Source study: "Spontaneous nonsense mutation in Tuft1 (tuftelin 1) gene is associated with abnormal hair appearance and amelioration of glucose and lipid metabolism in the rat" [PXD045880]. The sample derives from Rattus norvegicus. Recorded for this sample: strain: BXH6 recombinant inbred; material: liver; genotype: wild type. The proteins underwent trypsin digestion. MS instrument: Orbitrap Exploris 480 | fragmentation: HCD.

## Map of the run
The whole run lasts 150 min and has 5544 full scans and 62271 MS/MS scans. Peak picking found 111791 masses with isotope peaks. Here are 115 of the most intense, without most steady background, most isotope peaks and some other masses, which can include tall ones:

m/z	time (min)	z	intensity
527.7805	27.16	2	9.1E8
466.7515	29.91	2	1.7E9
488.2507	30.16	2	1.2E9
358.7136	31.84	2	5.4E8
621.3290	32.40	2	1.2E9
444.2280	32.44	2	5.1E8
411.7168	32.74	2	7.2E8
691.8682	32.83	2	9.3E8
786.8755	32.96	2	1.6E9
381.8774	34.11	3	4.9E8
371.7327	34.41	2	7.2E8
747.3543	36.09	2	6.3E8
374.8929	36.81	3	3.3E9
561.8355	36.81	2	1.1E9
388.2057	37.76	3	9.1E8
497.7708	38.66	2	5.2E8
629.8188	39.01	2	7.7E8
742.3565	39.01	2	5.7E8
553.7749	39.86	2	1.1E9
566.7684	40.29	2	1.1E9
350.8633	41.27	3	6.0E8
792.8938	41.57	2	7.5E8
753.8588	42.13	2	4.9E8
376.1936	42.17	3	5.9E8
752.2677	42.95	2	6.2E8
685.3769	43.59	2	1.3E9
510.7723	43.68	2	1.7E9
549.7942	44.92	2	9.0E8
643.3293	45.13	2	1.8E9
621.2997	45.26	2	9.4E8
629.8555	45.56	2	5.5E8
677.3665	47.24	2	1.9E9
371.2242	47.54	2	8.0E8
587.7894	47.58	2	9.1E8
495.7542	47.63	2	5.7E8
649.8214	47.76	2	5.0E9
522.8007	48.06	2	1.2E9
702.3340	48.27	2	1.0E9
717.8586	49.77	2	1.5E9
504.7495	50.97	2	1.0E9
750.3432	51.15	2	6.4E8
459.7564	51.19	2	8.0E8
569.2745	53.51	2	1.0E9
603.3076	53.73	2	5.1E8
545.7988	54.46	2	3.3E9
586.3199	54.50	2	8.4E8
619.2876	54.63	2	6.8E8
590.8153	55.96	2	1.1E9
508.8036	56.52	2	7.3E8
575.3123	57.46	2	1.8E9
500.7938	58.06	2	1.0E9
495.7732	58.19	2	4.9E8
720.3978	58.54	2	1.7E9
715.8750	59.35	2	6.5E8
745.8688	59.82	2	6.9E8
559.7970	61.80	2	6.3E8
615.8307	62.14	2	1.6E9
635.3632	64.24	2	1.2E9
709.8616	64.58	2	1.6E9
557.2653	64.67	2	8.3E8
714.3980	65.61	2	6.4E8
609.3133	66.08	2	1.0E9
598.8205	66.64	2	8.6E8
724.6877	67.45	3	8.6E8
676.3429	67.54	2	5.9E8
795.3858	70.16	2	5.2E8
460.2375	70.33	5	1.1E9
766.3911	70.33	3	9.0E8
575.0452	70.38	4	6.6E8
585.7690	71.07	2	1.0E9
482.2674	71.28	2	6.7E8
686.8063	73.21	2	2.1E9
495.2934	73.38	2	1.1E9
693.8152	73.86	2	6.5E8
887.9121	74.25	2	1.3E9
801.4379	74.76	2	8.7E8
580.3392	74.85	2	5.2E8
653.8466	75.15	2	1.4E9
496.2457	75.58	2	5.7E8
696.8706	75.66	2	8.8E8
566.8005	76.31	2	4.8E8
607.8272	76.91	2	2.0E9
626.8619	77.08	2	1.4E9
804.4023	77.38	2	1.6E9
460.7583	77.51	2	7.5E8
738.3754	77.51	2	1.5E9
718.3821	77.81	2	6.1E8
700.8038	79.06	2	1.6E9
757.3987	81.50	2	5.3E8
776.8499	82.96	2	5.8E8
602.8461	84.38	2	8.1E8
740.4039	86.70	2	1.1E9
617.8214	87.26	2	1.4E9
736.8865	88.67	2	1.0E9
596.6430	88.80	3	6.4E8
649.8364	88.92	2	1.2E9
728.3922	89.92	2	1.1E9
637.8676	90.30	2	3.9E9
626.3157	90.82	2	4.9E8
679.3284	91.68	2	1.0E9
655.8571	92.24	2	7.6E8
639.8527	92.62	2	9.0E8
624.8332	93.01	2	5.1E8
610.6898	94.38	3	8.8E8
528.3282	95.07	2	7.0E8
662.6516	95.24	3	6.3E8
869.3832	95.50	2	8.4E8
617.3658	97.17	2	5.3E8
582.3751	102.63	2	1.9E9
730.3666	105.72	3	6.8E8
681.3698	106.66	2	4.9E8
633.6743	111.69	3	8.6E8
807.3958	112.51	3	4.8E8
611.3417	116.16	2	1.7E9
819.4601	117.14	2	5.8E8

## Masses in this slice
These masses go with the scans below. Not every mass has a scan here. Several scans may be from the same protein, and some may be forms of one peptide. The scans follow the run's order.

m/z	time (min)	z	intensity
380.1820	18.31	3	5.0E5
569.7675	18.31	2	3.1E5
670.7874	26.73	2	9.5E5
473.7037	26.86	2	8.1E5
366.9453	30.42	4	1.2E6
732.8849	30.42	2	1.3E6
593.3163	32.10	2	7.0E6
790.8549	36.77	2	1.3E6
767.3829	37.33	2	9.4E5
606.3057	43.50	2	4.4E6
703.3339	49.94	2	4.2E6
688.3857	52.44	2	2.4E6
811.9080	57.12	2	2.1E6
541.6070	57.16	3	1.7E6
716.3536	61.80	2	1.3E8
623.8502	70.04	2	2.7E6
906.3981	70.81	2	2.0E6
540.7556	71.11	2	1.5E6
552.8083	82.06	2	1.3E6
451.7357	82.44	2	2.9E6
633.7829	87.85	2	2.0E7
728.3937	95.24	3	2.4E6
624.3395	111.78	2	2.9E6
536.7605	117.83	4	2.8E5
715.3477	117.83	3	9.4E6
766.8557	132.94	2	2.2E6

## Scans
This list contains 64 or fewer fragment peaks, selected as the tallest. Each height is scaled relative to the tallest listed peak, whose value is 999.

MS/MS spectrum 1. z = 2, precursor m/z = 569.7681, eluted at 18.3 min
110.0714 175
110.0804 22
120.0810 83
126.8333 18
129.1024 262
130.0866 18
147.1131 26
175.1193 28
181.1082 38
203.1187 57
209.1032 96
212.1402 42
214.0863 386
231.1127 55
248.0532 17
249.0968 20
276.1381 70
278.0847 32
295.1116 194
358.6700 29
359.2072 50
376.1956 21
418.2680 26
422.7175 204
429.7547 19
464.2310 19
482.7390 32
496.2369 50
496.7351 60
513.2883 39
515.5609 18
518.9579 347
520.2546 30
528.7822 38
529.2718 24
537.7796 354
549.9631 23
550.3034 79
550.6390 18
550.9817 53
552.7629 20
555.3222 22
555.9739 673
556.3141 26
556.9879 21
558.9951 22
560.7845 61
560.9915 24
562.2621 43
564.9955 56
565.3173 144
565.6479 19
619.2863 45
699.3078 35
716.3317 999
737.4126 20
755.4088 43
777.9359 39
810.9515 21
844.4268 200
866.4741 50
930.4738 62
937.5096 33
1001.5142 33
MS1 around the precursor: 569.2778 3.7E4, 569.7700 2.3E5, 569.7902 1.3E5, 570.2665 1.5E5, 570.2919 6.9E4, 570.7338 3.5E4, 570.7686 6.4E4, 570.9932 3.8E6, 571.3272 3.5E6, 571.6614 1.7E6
Top candidate: FM(ox)KPGGENSR (prob. 0.99)
From: Sterol carrier protein 2 (Scp2, P11915)
Fragment matches: 175.12 y1, 376.20 y3, 562.26 y5, 619.29 y6, 716.33 y7, 358.67 y7 2+, 844.43 y8, 422.72 y8 2+, 496.24 y9 2+, 295.11 b2, 520.25 b4, 699.31 y7-NH3, 231.11 b2-CH4SO, 359.21 b3-CH4SO, 120.08 imm(F), 496.74 y9 2+ M+1
Probably mixed in: HAEM(ox)VHTGLK/2 at m/z 569.79, with 147.11 y1, 209.10 b2, 418.27 y4, 555.32 y5, 930.47 y8, 1001.51 y9

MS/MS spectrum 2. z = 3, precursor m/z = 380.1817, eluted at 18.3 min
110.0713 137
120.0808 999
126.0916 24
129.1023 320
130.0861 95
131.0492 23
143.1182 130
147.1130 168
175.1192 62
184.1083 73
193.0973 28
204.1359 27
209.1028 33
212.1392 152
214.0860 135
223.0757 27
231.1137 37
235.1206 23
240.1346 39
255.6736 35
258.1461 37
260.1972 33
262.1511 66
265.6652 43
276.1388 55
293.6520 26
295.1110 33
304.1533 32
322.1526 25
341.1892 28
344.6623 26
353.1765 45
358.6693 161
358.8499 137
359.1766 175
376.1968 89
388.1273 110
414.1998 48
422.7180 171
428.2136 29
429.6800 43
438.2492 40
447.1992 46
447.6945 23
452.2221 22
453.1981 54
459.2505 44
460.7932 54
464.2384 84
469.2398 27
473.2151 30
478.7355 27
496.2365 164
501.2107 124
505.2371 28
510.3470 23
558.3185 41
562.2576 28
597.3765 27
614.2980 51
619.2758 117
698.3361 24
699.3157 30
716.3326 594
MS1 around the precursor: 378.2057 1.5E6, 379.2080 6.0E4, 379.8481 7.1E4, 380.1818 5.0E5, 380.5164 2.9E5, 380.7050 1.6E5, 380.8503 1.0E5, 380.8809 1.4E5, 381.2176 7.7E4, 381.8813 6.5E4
The same neutral mass as scan 1, in a different charge state and at about the same time. Recurring here: scan 1's y1, y3, y5, y6, y7, y7 2+, y8 2+ and y9 2+.
Top candidate: FM(ox)KPGGENSR (prob. 0.99)
From: Sterol carrier protein 2 (Scp2, P11915)
Fragment matches: 175.12 y1, 262.15 y2, 376.20 y3, 505.24 y4, 562.26 y5, 619.28 y6, 716.33 y7, 358.67 y7 2+, 422.72 y8 2+, 496.24 y9 2+, 295.11 b2, 414.20 y8-NH3 2+, 464.24 y9-CH4SO 2+, 231.11 b2-CH4SO, 358.85 precursor-CH4SO 3+, 276.14 internal M(ox)K, 120.08 imm(F)

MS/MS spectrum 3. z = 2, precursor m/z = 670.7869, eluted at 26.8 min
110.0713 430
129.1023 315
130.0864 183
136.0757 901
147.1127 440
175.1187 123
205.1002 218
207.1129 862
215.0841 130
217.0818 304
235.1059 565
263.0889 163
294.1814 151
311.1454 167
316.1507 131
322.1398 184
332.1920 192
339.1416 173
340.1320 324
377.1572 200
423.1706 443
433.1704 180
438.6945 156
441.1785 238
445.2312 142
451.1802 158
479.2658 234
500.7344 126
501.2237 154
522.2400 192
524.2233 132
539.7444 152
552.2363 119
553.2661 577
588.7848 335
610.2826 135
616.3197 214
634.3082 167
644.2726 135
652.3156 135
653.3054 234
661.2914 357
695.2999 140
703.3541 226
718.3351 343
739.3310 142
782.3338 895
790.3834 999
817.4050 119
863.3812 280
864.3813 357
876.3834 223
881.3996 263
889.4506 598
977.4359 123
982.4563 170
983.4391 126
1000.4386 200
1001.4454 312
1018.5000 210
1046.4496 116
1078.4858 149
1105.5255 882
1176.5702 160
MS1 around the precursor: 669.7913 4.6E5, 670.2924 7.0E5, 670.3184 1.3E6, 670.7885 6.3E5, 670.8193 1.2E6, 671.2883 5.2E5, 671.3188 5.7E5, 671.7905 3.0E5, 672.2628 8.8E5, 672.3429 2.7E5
Top candidate: C(mmts)LTTHEYDGQK (prob. 0.99)
From: Flavin reductase (NADPH) (Blvrb, A0A8I5ZUN1)
Fragment matches: 147.11 y1, 332.19 y3, 610.28 y5, 739.33 y6, 876.38 y7, 438.69 y7 2+, 977.44 y8, 1078.49 y9, 539.74 y9 2+, 263.09 b2, 129.10 y1-H2O, 130.09 y1-NH3, 110.07 imm(H), 136.08 imm(Y)
Probably mixed in: YASEVSSHGGAFK/2 at m/z 670.32, with 235.11 b2, 294.18 y2, 322.14 b3, 451.18 b4, 616.32 y6, 703.35 y7, 790.38 y8, 889.45 y9, 1018.50 y10, 1046.45 b11, 1105.53 y11, 1176.57 y12

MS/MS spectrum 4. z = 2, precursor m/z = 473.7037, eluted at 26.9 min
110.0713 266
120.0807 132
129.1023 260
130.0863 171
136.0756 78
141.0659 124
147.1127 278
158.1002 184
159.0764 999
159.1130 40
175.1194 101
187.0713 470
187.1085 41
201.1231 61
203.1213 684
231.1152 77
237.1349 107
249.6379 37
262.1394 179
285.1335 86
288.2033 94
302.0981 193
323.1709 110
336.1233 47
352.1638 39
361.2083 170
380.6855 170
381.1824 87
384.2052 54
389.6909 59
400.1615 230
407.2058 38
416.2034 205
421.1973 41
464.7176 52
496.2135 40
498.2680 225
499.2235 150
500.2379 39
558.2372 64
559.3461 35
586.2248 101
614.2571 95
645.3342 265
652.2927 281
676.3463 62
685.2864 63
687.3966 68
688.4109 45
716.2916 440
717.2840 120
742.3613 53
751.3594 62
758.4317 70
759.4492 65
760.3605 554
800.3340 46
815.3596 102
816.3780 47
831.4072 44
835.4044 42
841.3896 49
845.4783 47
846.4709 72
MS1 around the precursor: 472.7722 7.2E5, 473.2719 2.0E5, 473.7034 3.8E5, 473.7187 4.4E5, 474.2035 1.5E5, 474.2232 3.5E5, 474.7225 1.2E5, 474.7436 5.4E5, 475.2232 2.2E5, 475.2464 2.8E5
Top candidate: MVGYDM(ox)SK (prob. 0.99)
From: Sterol carrier protein 2 (Scp2, P11915)
Fragment matches: 147.11 y1, 381.18 y3, 496.21 y4, 716.29 y6, 815.36 y7, 231.12 b2, 129.10 y1-H2O, 130.09 y1-NH3, 652.29 y6-CH4SO, 751.36 y7-CH4SO, 203.12 a2, 136.08 imm(Y)
Probably mixed in: DADFHVDK/2 at m/z 473.72, with 187.07 b2, 262.14 y2, 302.10 b3, 361.21 y3, 498.27 y4, 586.22 b5, 645.33 y5, 760.36 y6

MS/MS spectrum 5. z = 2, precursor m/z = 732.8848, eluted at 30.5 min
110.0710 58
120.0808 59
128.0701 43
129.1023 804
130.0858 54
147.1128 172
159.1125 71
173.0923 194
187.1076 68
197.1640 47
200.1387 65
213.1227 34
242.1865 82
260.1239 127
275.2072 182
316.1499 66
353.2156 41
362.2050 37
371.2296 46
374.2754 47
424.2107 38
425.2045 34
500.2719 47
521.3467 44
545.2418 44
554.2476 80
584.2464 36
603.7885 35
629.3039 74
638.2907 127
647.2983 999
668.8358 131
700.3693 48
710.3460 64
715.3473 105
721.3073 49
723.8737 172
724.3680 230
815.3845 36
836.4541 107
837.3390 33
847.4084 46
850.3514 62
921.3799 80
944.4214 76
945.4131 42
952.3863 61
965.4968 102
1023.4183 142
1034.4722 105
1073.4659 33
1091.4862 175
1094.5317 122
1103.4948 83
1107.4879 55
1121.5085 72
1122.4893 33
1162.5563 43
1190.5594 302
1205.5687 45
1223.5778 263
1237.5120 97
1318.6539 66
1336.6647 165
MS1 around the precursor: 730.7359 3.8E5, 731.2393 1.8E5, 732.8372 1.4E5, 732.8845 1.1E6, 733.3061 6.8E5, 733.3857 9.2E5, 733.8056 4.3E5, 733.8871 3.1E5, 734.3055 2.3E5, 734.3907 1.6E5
Top candidate: KLEEEGEEFVKK (prob. 0.99)
From: Sterol carrier protein 2 (Scp2, P11915)
Fragment matches: 147.11 y1, 275.21 y2, 374.28 y3, 521.35 y4, 836.45 y7, 965.50 y8, 1094.53 y9, 1223.58 y10, 1336.66 y11, 668.84 y11 2+, 242.19 b2, 371.23 b3, 500.27 b4, 815.38 b7, 944.42 b8, 1091.49 b9, 1190.56 b10, 1318.65 b11, 129.10 y1-H2O, 130.09 y1-NH3, 1205.57 y10-H2O, 603.79 y10-NH3 2+, 353.22 b3-H2O, 1073.47 b9-H2O, 1162.56 a10, 723.87 precursor-H2O 2+, 724.37 precursor-NH3 2+, 120.08 imm(F)

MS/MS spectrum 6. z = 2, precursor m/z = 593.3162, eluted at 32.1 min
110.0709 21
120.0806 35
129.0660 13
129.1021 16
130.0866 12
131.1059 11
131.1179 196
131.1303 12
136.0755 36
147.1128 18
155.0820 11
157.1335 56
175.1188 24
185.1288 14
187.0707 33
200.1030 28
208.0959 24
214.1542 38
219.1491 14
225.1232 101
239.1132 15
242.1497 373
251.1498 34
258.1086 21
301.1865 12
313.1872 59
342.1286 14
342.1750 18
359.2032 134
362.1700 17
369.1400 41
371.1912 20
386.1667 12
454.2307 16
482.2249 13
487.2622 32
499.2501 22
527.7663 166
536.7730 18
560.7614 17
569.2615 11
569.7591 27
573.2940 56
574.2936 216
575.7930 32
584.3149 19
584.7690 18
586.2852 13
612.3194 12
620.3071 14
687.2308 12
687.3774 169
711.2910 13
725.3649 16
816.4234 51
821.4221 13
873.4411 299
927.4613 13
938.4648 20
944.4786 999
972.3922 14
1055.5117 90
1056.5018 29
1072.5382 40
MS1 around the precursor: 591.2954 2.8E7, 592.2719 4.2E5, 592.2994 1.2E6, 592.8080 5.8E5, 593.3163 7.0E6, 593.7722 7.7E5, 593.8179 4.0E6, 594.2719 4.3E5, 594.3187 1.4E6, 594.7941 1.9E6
Top candidate: IQAGEISQPSR (prob. 0.99)
From: PYM homolog 1, exon junction complex associated factor (Pym1, A0ABK0LHF8)
Fragment matches: 175.12 y1, 359.20 y3, 487.26 y4, 574.29 y5, 687.38 y6, 816.42 y7, 873.44 y8, 944.48 y9, 1072.54 y10, 536.77 y10 2+, 242.15 b2, 313.19 b3, 499.25 b5, 342.18 y3-NH3, 1055.51 y10-NH3, 527.77 y10-H2O 2+, 225.12 b2-NH3, 482.22 b5-NH3, 214.15 a2, 584.31 precursor-H2O 2+, 129.07 internal AG, 187.07 internal GE, 200.10 internal QA, 258.11 internal AGE, 371.19 internal AGEI, 386.17 internal QAGE

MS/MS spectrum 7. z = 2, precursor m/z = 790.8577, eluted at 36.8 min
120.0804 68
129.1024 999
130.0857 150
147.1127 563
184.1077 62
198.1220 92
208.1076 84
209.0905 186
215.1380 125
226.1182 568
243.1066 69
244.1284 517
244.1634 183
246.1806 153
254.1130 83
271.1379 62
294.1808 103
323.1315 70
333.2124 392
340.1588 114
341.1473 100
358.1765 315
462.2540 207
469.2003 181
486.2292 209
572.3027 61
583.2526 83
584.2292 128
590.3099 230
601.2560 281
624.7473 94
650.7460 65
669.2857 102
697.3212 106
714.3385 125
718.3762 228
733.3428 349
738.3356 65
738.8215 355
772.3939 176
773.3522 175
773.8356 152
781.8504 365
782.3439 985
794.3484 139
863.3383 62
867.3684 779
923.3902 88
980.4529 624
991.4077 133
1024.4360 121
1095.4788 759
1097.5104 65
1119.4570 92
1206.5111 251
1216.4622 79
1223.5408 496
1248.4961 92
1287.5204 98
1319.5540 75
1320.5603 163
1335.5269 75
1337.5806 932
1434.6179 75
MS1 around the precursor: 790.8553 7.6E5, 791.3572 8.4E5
Top candidate: DKNQDLC(mmts)QQESVK (prob. 0.99)
From: Protein disulfide-isomerase A5 (Pdia5, Q5I0H9)
Fragment matches: 147.11 y1, 246.18 y2, 333.21 y3, 462.25 y4, 590.31 y5, 718.38 y6, 867.37 y7, 980.45 y8, 1095.48 y9, 1223.54 y10, 1337.58 y11, 733.34 y12 2+, 244.13 b2, 486.23 b4, 601.26 b5, 714.34 b6, 863.34 b7, 1119.46 b9, 1248.50 b10, 624.75 b10 2+, 1335.53 b11, 129.10 y1-H2O, 130.09 y1-NH3, 572.30 y5-H2O, 1206.51 y10-NH3, 1320.56 y11-NH3, 226.12 b2-H2O, 340.16 b3-H2O, 341.15 b3-NH3, 469.20 b4-NH3, 583.25 b5-H2O, 584.23 b5-NH3, 697.32 b6-NH3, 781.85 precursor-H2O 2+, 782.34 precursor-NH3 2+, 243.11 internal NQ

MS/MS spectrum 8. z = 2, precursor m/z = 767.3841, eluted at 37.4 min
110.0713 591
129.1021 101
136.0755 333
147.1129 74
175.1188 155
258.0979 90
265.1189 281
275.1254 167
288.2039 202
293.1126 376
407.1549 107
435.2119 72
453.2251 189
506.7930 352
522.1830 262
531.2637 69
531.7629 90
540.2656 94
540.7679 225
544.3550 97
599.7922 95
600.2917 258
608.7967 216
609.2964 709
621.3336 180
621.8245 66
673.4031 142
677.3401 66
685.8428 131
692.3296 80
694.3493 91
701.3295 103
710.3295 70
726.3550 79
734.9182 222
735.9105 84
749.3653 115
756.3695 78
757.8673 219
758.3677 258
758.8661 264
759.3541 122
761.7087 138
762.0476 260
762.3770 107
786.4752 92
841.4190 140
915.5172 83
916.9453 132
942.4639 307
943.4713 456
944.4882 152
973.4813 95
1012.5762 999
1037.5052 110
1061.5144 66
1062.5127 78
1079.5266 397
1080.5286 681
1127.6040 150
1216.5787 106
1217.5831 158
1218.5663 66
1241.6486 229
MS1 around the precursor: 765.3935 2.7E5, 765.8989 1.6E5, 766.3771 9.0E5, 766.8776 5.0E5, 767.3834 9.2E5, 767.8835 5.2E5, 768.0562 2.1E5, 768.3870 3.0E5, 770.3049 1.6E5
Top candidate: YENDPELEQIRK (prob. 0.99)
From: Acireductone dioxygenase (Adi1, Q562C9)
Fragment matches: 147.11 y1, 544.36 y4, 673.40 y5, 786.48 y6, 915.52 y7, 1012.58 y8, 506.79 y8 2+, 1127.60 y9, 1241.65 y10, 621.33 y10 2+, 685.84 y11 2+, 293.11 b2, 407.15 b3, 522.18 b4, 129.10 y1-H2O, 677.34 y11-NH3 2+, 265.12 a2, 758.37 precursor-H2O 2+, 758.87 precursor-NH3 2+, 136.08 imm(Y)

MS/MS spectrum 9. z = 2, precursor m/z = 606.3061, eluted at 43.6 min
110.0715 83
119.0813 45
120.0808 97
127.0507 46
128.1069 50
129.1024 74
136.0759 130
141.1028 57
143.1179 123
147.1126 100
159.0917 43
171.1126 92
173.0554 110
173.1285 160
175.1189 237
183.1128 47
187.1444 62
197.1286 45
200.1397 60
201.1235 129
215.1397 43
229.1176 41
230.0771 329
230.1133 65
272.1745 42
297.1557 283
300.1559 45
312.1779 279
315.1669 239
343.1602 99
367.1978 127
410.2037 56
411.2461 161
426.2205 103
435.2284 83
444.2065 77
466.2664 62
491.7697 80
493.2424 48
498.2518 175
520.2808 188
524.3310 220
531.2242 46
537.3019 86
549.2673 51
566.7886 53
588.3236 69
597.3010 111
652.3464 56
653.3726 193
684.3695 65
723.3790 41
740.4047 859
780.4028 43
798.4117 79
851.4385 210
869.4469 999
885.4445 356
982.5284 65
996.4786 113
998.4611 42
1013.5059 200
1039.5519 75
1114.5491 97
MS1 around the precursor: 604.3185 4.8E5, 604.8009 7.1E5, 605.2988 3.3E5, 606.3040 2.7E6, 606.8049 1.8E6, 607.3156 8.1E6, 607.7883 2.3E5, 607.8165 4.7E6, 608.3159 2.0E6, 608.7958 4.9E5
Top candidate: GDGLESELVHR (prob. 0.99)
From: MIA SH3 domain ER export factor 3 (Mia3, A0ABK0LMS4)
Fragment matches: 175.12 y1, 312.18 y2, 411.25 y3, 524.33 y4, 653.37 y5, 740.40 y6, 869.45 y7, 435.23 y7 2+, 982.53 y8, 491.77 y8 2+, 1039.55 y9, 520.28 y9 2+, 173.06 b2, 230.08 b3, 343.16 b4, 723.38 y6-NH3, 851.44 y7-H2O, 426.22 y7-H2O 2+, 315.17 a4, 597.30 precursor-H2O 2+, 143.12 internal GL-CO, 171.11 internal GL, 300.16 internal GLE, 110.07 imm(H)

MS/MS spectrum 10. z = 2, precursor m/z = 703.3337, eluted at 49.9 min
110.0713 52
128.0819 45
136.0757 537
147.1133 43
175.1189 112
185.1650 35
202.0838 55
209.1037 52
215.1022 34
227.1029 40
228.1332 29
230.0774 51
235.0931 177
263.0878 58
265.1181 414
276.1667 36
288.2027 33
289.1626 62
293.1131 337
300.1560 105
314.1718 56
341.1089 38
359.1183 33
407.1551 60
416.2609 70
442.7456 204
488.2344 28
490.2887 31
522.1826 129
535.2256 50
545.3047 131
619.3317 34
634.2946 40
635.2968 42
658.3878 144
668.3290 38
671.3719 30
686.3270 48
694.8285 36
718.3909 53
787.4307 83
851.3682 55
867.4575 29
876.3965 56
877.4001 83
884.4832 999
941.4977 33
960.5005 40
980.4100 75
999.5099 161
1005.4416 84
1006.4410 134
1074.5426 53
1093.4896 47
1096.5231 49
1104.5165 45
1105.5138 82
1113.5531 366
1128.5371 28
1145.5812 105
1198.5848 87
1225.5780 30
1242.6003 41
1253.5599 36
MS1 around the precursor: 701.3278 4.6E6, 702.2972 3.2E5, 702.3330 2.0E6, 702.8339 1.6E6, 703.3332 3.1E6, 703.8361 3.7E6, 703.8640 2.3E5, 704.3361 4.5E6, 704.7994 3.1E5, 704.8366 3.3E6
Compared with scan 8, the neutral mass is about 128.10 Da lighter. Recurring here: that scan's b2, b3 and b4. Shifted by that mass: scan 8's y4 to 416.26 (y3 here), y5 to 545.30 (y4 here), y6 to 658.39 (y5 here), y7 to 787.43 (y6 here), y8 to 884.48 (y7 here).
Top candidate: YENDPELEQIR (prob. 0.99)
From: Acireductone dioxygenase (Adi1, Q562C9)
Fragment matches: 175.12 y1, 288.20 y2, 416.26 y3, 545.30 y4, 658.39 y5, 787.43 y6, 884.48 y7, 442.75 y7 2+, 999.51 y8, 1113.55 y9, 1242.60 y10, 293.11 b2, 407.16 b3, 522.18 b4, 867.46 y7-NH3, 1096.52 y9-NH3, 1225.58 y10-NH3, 265.12 a2, 202.08 internal ND-CO, 227.10 internal PE, 230.08 internal ND, 341.11 internal END-H2O, 359.12 internal END, 136.08 imm(Y)
Probably mixed in: ADIVENQVMDNR/2 at m/z 702.33, with 289.16 y2, 300.16 b3, 535.23 y4, 634.29 y5, 876.40 y7, 1005.44 y8, 1104.52 y9

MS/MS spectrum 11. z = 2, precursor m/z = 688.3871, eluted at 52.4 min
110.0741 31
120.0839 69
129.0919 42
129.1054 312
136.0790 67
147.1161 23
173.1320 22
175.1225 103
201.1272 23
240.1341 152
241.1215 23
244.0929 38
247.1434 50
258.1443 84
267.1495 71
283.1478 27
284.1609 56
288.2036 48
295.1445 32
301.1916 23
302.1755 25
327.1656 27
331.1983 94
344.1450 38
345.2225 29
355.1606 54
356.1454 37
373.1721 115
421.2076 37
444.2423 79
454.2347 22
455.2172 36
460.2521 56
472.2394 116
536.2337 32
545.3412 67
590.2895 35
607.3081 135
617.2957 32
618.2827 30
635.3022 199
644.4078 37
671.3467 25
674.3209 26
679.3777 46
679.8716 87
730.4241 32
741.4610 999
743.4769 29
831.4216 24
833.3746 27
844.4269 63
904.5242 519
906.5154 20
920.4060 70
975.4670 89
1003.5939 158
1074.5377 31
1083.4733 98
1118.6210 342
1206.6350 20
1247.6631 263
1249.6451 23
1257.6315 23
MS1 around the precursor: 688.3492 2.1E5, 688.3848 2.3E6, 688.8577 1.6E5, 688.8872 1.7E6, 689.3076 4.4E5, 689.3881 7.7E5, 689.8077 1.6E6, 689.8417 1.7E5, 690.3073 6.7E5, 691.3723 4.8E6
Top candidate: KEDVYPVGTVLR (prob. 0.99)
From: C4b-binding protein alpha chain (C4bpa, Q63514)
Fragment matches: 288.20 y2, 545.34 y5, 644.41 y6, 741.46 y7, 904.52 y8, 1003.59 y9, 1118.62 y10, 1247.66 y11, 258.14 b2, 373.17 b3, 472.24 b4, 635.30 b5, 831.42 b7, 240.13 b2-H2O, 355.16 b3-H2O, 356.15 b3-NH3, 455.22 b4-NH3, 617.30 b5-H2O, 618.28 b5-NH3, 444.24 a4, 607.31 a5, 679.38 precursor-H2O 2+, 679.87 precursor-NH3 2+, 344.15 internal EDV

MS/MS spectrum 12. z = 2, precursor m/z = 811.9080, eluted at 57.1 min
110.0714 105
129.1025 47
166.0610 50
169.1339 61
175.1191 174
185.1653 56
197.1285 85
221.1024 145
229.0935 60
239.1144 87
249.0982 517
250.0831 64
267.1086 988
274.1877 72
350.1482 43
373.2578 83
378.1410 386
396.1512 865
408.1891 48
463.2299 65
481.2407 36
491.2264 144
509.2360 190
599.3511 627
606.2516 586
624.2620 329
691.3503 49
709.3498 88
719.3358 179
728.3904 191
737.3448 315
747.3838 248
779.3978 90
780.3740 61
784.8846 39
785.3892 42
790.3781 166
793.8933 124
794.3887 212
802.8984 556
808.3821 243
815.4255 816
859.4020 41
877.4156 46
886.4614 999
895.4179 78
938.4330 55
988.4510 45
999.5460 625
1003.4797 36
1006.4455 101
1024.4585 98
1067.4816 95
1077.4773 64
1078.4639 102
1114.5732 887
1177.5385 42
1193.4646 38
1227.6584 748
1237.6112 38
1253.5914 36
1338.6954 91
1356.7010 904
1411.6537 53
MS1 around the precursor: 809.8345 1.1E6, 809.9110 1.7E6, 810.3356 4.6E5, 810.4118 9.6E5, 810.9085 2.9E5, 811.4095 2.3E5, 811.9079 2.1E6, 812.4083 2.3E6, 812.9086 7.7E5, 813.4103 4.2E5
Top candidate: EHELDLASEPEVVR (prob. 0.99)
From: MIA SH3 domain ER export factor 3 (Mia3, A0ABK0LMS4)
Fragment matches: 175.12 y1, 274.19 y2, 373.26 y3, 599.35 y5, 728.39 y6, 815.43 y7, 886.46 y8, 999.55 y9, 1114.57 y10, 1227.66 y11, 1356.70 y12, 747.38 y13 2+, 267.11 b2, 396.15 b3, 509.24 b4, 624.26 b5, 737.34 b6, 808.38 b7, 895.42 b8, 1024.46 b9, 1338.70 y12-H2O, 249.10 b2-H2O, 378.14 b3-H2O, 491.23 b4-H2O, 606.25 b5-H2O, 719.34 b6-H2O, 790.38 b7-H2O, 1006.45 b9-H2O, 239.11 a2, 481.24 a4, 709.35 a6, 802.90 precursor-H2O 2+, 110.07 imm(H)

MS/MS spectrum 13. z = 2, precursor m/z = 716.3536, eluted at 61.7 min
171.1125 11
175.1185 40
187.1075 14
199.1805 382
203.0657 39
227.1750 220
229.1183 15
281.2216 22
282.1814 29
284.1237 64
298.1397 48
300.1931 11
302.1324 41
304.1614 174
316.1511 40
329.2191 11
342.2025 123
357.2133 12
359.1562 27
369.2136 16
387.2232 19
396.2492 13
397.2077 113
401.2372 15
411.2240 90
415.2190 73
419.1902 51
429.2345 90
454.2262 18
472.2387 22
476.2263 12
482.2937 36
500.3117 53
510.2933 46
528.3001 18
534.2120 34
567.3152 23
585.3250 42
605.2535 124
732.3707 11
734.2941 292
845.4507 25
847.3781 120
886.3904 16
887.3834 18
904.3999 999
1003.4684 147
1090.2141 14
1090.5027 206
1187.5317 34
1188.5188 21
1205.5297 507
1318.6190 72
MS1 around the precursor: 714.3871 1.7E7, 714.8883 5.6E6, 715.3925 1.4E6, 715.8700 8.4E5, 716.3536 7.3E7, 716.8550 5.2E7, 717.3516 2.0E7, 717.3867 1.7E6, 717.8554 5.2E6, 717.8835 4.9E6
Top candidate: ILDSVGIEADDER (prob. 0.99)
From: Large ribosomal subunit protein P2 (Rplp2, P02401)
Fragment matches: 175.12 y1, 304.16 y2, 419.19 y3, 534.21 y4, 605.25 y5, 734.29 y6, 847.38 y7, 904.40 y8, 1003.47 y9, 1090.50 y10, 1205.53 y11, 1318.62 y12, 227.18 b2, 342.20 b3, 429.23 b4, 528.30 b5, 585.33 b6, 886.39 y8-H2O, 887.38 y8-NH3, 411.22 b4-H2O, 510.29 b5-H2O, 567.32 b6-H2O, 199.18 a2, 401.24 a4, 171.11 internal GI, 187.11 internal SV, 203.07 internal DS, 229.12 internal LD, 284.12 internal DSV-H2O, 298.14 internal LDS-H2O, 302.13 internal DSV, 316.15 internal LDS, 357.21 internal SVGI, 359.16 internal DSVG, 415.22 internal LDSV

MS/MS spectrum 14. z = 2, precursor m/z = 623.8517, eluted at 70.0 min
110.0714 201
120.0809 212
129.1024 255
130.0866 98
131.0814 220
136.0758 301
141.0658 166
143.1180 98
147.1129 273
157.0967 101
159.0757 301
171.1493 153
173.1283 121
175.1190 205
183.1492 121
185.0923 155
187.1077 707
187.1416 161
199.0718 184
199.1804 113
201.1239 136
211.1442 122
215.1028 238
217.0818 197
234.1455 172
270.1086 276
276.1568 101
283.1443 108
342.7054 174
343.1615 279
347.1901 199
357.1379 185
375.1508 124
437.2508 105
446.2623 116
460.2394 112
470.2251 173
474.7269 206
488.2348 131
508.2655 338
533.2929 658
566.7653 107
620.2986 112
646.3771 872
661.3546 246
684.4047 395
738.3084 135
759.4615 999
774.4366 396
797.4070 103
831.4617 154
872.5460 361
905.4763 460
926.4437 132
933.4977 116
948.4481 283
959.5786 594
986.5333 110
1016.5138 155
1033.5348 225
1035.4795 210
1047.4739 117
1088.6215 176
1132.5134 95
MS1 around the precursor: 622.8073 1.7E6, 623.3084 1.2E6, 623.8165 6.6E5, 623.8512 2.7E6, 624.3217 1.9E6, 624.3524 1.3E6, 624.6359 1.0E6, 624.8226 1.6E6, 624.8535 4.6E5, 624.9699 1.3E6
Top candidate: ASESLILSVAEK (prob. 0.99)
From: MIA SH3 domain ER export factor 3 (Mia3, A0ABK0LMS4)
Fragment matches: 147.11 y1, 276.16 y2, 347.19 y3, 446.26 y4, 533.29 y5, 646.38 y6, 759.46 y7, 872.55 y8, 959.58 y9, 1088.62 y10, 159.08 b2, 375.15 b4, 488.23 b5, 129.10 y1-H2O, 130.09 y1-NH3, 141.07 b2-H2O, 270.11 b3-H2O, 357.14 b4-H2O, 470.23 b5-H2O, 131.08 a2, 460.24 a5, 173.13 internal SL-CO, 187.11 internal SV, 199.07 internal SE-H2O, 201.12 internal SL, 217.08 internal SE
Probably mixed in: DVQMLQDAISK/2 at m/z 624.32, with 215.10 b2, 234.15 y2, 343.16 b3, 661.35 y6, 774.44 y7, 905.48 y8, 1033.53 y9

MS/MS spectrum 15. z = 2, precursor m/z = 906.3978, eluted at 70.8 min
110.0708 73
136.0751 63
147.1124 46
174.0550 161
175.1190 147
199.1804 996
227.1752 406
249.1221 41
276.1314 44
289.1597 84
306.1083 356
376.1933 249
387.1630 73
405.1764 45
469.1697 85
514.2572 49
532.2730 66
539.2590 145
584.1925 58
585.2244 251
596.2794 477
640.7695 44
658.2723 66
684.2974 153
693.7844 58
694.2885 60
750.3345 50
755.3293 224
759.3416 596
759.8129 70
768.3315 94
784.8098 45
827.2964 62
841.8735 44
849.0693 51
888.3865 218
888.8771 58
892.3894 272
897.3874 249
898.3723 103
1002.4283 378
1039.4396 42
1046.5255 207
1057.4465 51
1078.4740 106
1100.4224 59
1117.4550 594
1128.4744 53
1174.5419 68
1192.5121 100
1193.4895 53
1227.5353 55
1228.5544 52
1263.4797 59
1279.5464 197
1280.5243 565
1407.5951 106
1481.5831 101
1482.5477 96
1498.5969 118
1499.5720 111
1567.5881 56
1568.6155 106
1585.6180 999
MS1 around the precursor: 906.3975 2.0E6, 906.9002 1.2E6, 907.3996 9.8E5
Top candidate: EFQQSNWHAVGC(mmts)GFR (prob. 0.99)
From: Methionine adenosyltransferase 2 subunit beta (Mat2b, Q5U2R0)
Fragment matches: 175.12 y1, 585.22 y5, 684.30 y6, 755.33 y7, 892.39 y8, 1078.47 y9, 1192.51 y10, 1279.55 y11, 1407.60 y12, 768.33 y13 2+, 841.87 y14 2+, 405.18 b3, 1057.45 b8, 1128.47 b9, 1227.54 b10, 759.34 y13-H2O 2+, 759.81 y13-NH3 2+, 387.16 b3-H2O, 1039.44 b8-H2O, 249.12 a2, 897.39 precursor-H2O 2+, 110.07 imm(H)

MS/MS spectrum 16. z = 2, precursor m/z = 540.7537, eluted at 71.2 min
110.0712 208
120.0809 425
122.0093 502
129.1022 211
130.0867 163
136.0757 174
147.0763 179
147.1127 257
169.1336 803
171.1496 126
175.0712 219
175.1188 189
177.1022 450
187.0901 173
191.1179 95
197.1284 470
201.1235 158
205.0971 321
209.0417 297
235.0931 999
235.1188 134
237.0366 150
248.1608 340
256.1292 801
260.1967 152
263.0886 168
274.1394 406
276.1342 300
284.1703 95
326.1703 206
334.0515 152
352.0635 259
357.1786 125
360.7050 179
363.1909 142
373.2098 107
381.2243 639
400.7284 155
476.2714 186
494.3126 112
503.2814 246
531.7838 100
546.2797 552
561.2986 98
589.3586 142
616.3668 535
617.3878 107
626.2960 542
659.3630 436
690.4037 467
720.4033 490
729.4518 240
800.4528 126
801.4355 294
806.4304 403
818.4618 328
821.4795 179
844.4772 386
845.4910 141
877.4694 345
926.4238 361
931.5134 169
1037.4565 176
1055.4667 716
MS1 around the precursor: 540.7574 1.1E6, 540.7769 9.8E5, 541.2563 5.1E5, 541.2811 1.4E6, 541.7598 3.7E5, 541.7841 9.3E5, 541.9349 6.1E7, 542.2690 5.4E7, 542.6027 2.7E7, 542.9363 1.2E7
Top candidate: C(mmts)SDILNEIK (prob. 0.90)
From: Complement component C8 beta chain (C8b, P55314)
Fragment matches: 147.11 y1, 260.20 y2, 503.28 y4, 616.37 y5, 729.45 y6, 844.48 y7, 931.51 y8, 237.04 b2, 352.06 b3, 129.10 y1-H2O, 130.09 y1-NH3, 334.05 b3-H2O, 122.01 a1, 209.04 a2

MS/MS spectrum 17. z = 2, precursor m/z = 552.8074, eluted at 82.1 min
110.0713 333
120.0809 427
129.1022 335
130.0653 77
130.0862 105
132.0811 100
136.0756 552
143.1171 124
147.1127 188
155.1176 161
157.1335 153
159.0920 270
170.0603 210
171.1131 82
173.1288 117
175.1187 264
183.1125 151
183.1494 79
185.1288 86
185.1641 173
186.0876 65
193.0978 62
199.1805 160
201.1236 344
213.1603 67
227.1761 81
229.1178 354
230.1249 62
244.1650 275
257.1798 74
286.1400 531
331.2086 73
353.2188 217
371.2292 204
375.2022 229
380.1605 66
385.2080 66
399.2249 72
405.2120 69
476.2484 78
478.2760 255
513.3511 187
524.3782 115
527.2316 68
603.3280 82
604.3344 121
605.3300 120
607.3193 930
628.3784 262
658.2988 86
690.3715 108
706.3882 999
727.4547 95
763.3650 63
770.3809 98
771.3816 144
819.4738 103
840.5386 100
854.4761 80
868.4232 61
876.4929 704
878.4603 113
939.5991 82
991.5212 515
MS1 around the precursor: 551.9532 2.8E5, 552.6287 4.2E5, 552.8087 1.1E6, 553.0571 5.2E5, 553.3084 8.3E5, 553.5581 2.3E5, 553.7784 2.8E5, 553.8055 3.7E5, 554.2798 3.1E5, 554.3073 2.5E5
Top candidate: LDGLVEFGVR (prob. 0.99)
From: Complement component C8 beta chain (C8b, P55314)
Fragment matches: 175.12 y1, 331.21 y3, 478.28 y4, 607.32 y5, 706.39 y6, 819.47 y7, 876.49 y8, 991.52 y9, 229.12 b2, 286.14 b3, 399.22 b4, 201.12 a2, 371.23 a4, 143.12 internal GL-CO, 171.11 internal GL, 185.16 internal LV-CO, 213.16 internal LV, 385.21 internal DGLV, 120.08 imm(F)

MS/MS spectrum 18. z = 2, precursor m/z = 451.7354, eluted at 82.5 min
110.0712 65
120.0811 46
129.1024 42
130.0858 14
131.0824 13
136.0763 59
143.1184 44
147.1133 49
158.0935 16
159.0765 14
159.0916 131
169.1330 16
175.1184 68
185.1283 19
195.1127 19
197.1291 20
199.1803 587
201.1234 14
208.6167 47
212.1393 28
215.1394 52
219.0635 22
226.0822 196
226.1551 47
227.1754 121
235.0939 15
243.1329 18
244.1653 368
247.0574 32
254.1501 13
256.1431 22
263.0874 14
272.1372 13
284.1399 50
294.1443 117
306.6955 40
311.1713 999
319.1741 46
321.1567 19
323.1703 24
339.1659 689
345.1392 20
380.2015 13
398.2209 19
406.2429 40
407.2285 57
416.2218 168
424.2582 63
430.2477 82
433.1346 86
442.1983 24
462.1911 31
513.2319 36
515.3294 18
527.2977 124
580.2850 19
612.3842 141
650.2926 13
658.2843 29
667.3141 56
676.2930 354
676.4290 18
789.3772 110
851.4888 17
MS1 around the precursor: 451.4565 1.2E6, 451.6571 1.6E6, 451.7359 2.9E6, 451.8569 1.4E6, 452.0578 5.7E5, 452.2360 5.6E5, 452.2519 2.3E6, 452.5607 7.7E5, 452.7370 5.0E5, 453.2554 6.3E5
Top candidate: IIC(mmts)PWPK (prob. 0.99)
From: C4b-binding protein alpha chain (C4bpa, Q63514)
Fragment matches: 147.11 y1, 244.17 y2, 430.25 y3, 527.30 y4, 676.29 y5, 789.38 y6, 227.18 b2, 129.10 y1-H2O, 130.09 y1-NH3, 226.16 y2-H2O, 199.18 a2, 433.13 internal C(mmts)PW, 159.09 imm(W)

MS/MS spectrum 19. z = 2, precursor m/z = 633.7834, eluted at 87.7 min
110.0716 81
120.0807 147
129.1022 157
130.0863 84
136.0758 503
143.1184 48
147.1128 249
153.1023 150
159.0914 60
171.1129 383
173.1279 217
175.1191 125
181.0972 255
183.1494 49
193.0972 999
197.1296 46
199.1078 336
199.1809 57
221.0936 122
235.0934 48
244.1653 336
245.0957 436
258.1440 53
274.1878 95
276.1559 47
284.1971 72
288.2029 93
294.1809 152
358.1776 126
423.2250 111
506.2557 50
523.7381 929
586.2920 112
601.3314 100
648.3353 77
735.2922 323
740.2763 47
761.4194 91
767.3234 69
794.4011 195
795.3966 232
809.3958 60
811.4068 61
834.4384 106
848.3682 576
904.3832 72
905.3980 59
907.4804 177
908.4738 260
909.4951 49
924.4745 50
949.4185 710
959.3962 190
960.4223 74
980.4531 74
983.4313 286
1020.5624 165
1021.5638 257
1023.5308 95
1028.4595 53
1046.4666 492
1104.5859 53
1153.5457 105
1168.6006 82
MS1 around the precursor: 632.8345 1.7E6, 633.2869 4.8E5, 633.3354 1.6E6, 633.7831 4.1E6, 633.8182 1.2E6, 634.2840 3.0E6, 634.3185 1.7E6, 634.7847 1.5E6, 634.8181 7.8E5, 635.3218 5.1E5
Top candidate: GYPTIC(mmts)YFEK (prob. 0.99)
From: Protein disulfide-isomerase A5 (Pdia5, Q5I0H9)
Fragment matches: 147.11 y1, 276.16 y2, 423.23 y3, 586.29 y4, 735.29 y5, 848.37 y6, 949.42 y7, 1046.47 y8, 523.74 y8 2+, 221.09 b2, 129.10 y1-H2O, 130.09 y1-NH3, 258.14 y2-H2O, 1028.46 y8-H2O, 193.10 a2, 171.11 internal PT-CO, 181.10 internal PT-H2O, 199.11 internal PT, 120.08 imm(F), 136.08 imm(Y)

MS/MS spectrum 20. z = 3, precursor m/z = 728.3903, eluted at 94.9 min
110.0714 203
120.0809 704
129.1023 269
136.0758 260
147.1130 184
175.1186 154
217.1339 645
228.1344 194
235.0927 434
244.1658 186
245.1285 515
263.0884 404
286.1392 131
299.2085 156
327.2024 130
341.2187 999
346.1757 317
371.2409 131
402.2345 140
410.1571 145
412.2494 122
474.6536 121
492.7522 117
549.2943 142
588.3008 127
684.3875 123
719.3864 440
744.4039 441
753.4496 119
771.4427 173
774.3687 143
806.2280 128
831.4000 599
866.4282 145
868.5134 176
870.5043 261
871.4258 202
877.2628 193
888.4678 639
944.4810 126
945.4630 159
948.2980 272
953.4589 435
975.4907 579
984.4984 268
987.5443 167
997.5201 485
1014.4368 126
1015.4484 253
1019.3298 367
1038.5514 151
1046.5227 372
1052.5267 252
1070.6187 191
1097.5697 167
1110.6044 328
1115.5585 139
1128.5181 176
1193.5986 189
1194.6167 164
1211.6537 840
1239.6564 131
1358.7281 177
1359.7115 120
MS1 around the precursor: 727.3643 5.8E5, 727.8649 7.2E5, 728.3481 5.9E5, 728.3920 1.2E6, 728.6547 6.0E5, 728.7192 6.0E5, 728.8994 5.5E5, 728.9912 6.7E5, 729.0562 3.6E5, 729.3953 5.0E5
Top candidate: MRYVASYLLAALGGNSNPSAK (prob. 0.90)
From: Large ribosomal subunit protein P2 (Rplp2, P02401)
Fragment matches: 147.11 y1, 402.23 y4, 774.37 y8, 831.40 y9, 944.48 y10, 984.50 b8, 492.75 b8 2+, 549.29 b9 2+, 1239.66 b11, 129.10 y1-H2O, 1211.65 a11, 136.08 imm(Y)

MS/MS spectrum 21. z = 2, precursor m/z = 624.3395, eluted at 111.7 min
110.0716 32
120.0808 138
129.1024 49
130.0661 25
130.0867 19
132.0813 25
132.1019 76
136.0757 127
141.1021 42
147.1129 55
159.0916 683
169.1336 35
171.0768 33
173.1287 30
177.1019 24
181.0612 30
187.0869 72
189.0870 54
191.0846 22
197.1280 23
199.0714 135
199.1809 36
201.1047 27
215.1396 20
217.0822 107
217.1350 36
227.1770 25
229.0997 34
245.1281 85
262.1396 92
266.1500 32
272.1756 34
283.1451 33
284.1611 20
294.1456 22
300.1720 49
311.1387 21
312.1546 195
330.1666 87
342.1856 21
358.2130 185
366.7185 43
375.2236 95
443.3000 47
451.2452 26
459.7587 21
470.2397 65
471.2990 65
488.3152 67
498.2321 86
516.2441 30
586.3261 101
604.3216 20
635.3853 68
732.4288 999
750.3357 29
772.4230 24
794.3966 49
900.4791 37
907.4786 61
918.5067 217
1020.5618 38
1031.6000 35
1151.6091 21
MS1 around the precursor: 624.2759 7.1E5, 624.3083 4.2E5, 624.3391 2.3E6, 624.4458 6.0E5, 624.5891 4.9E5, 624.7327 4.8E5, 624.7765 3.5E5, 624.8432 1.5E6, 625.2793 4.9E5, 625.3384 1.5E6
Top candidate: ESLWPFLIDK (prob. 0.99)
From: Methionine adenosyltransferase 2 subunit beta (Mat2b, Q5U2R0)
Fragment matches: 147.11 y1, 262.14 y2, 375.22 y3, 732.43 y6, 366.72 y6 2+, 918.51 y7, 459.76 y7 2+, 1031.60 y8, 217.08 b2, 330.17 b3, 516.24 b4, 129.10 y1-H2O, 130.09 y1-NH3, 451.25 y7-NH3 2+, 199.07 b2-H2O, 312.15 b3-H2O, 498.23 b4-H2O, 189.09 a2, 199.18 internal LI-CO, 217.14 internal PF-CO, 227.18 internal LI, 245.13 internal PF, 272.18 internal LW-CO, 300.17 internal LW, 358.21 internal PFL, 471.30 internal PFLI, 586.33 internal PFLID, 120.08 imm(F), 159.09 imm(W)

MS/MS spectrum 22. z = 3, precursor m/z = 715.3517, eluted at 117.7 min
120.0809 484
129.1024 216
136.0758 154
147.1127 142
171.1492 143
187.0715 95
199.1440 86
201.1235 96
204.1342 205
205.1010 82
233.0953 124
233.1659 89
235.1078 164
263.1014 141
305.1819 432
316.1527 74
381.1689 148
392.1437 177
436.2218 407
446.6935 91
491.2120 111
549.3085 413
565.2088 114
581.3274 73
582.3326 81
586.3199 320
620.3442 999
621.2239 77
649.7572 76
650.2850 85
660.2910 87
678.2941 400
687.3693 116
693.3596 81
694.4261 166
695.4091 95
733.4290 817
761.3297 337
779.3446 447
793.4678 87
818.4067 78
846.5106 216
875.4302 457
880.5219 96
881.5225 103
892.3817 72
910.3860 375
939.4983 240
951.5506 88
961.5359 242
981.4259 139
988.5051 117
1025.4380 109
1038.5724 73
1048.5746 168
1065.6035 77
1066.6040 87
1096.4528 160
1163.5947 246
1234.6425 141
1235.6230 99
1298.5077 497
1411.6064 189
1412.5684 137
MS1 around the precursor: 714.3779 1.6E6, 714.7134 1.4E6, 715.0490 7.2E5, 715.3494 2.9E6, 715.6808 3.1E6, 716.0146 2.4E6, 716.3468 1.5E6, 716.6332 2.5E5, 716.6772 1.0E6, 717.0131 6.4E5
Top candidate: KADC(mmts)TITMADSDLLALMTGK (prob. 0.90)
From: Sterol carrier protein 2 (Scp2, P11915)
Fragment matches: 147.11 y1, 204.13 y2, 305.18 y3, 436.22 y4, 549.31 y5, 620.34 y6, 733.43 y7, 846.51 y8, 961.54 y9, 1048.57 y10, 1163.59 y11, 1234.64 y12, 565.21 b5, 678.29 b6, 779.34 b7, 910.39 b8, 981.43 b9, 491.21 b9 2+, 1096.45 b10, 1298.51 b12, 649.76 b12 2+, 1411.61 b13, 129.10 y1-H2O, 660.29 b6-H2O, 761.33 b7-H2O, 381.17 b7-H2O 2+, 892.38 b8-H2O, 446.69 b8-H2O 2+, 187.07 internal AD, 205.10 internal TM-CO, 233.10 internal TM, 316.15 internal SDL

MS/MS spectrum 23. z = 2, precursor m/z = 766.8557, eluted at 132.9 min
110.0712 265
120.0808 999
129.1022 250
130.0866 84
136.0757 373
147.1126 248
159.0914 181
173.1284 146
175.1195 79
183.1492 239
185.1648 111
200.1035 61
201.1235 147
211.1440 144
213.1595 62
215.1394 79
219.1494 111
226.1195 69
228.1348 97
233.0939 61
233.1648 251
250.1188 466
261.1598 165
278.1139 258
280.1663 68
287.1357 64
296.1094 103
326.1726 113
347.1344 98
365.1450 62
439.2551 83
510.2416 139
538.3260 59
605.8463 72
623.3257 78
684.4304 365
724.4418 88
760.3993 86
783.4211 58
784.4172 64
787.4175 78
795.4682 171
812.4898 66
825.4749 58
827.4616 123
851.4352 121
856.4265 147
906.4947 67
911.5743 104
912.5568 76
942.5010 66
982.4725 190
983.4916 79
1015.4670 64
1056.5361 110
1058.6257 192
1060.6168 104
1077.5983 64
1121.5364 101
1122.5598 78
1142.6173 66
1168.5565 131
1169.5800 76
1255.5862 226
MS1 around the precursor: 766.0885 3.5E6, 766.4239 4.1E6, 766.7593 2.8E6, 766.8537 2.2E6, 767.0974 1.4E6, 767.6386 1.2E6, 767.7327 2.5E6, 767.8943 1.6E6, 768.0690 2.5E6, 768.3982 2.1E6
Top candidate: NYSWMDIITIC(mmts)K (prob. 0.99)
From: Acireductone dioxygenase (Adi1, Q562C9)
Fragment matches: 147.11 y1, 296.11 y2, 510.24 y4, 623.33 y5, 851.44 y7, 982.47 y8, 1168.56 y9, 1255.59 y10, 278.11 b2, 365.15 b3, 129.10 y1-H2O, 130.09 y1-NH3, 347.13 b3-H2O, 250.12 a2, 136.08 imm(Y), 159.09 imm(W)

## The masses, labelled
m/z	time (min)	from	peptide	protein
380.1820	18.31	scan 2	FM(ox)KPGGENSR	Scp2
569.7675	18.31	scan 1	FM(ox)KPGGENSR	Scp2
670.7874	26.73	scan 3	C(mmts)LTTHEYDGQK	Blvrb
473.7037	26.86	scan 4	MVGYDM(ox)SK	Scp2
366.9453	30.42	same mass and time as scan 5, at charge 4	KLEEEGEEFVKK	Scp2
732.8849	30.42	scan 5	KLEEEGEEFVKK	Scp2
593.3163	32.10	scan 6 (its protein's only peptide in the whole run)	IQAGEISQPSR	Pym1 (rests on one peptide)
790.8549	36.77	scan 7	DKNQDLC(mmts)QQESVK	Pdia5
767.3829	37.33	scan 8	YENDPELEQIRK	Adi1
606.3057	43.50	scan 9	GDGLESELVHR	Mia3
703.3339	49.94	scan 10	YENDPELEQIR	Adi1
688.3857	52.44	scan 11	KEDVYPVGTVLR	C4bpa
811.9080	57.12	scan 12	EHELDLASEPEVVR	Mia3
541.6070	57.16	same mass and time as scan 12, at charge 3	EHELDLASEPEVVR	Mia3
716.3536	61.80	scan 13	ILDSVGIEADDER	Rplp2
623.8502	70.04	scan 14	ASESLILSVAEK	Mia3
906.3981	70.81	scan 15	EFQQSNWHAVGC(mmts)GFR	Mat2b
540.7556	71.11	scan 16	C(mmts)SDILNEIK	C8b
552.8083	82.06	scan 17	LDGLVEFGVR	C8b
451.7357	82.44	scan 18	IIC(mmts)PWPK	C4bpa
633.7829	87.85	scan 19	GYPTIC(mmts)YFEK	Pdia5
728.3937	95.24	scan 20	MRYVASYLLAALGGNSNPSAK	Rplp2
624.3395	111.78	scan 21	ESLWPFLIDK	Mat2b
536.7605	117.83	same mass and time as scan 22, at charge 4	KADC(mmts)TITMADSDLLALMTGK	Scp2
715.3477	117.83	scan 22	KADC(mmts)TITMADSDLLALMTGK	Scp2
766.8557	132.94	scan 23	NYSWMDIITIC(mmts)K	Adi1

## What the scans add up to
- Scans 1, 2, 4, 5 and 22: 4 peptides of Sterol carrier protein 2 (Scp2, P11915). These scans cover residues 24-33, 275-282, 443-454 and 492-511 of its 547 residues.
- Scans 7 and 19: 2 peptides of Protein disulfide-isomerase A5 (Pdia5, Q5I0H9). These scans cover residues 224-233 and 457-469 of its 517 residues.
- Scans 8, 10 and 23: 3 peptides of Acireductone dioxygenase (Adi1, Q562C9). These scans cover residues 46-57 and 60-71 of its 179 residues.
- Scans 9, 12 and 14: 3 peptides of MIA SH3 domain ER export factor 3 (Mia3, A0ABK0LMS4). These scans cover residues 173-186, 539-549 and 969-980 of its 1968 residues.
- Scans 11 and 18: 2 peptides of C4b-binding protein alpha chain (C4bpa, Q63514). These scans cover residues 202-208 and 282-293 of its 558 residues.
- Scans 13 and 20: 2 peptides of Large ribosomal subunit protein P2 (Rplp2, P02401). These scans cover residues 1-21 and 26-38 of its 115 residues.
- Scans 15 and 21: 2 peptides of Methionine adenosyltransferase 2 subunit beta (Mat2b, Q5U2R0). These scans cover residues 47-61 and 317-326 of its 334 residues.
- Scans 16 and 17: 2 peptides of Complement component C8 beta chain (C8b, P55314). These scans cover residues 259-268 and 402-410 of its 589 residues.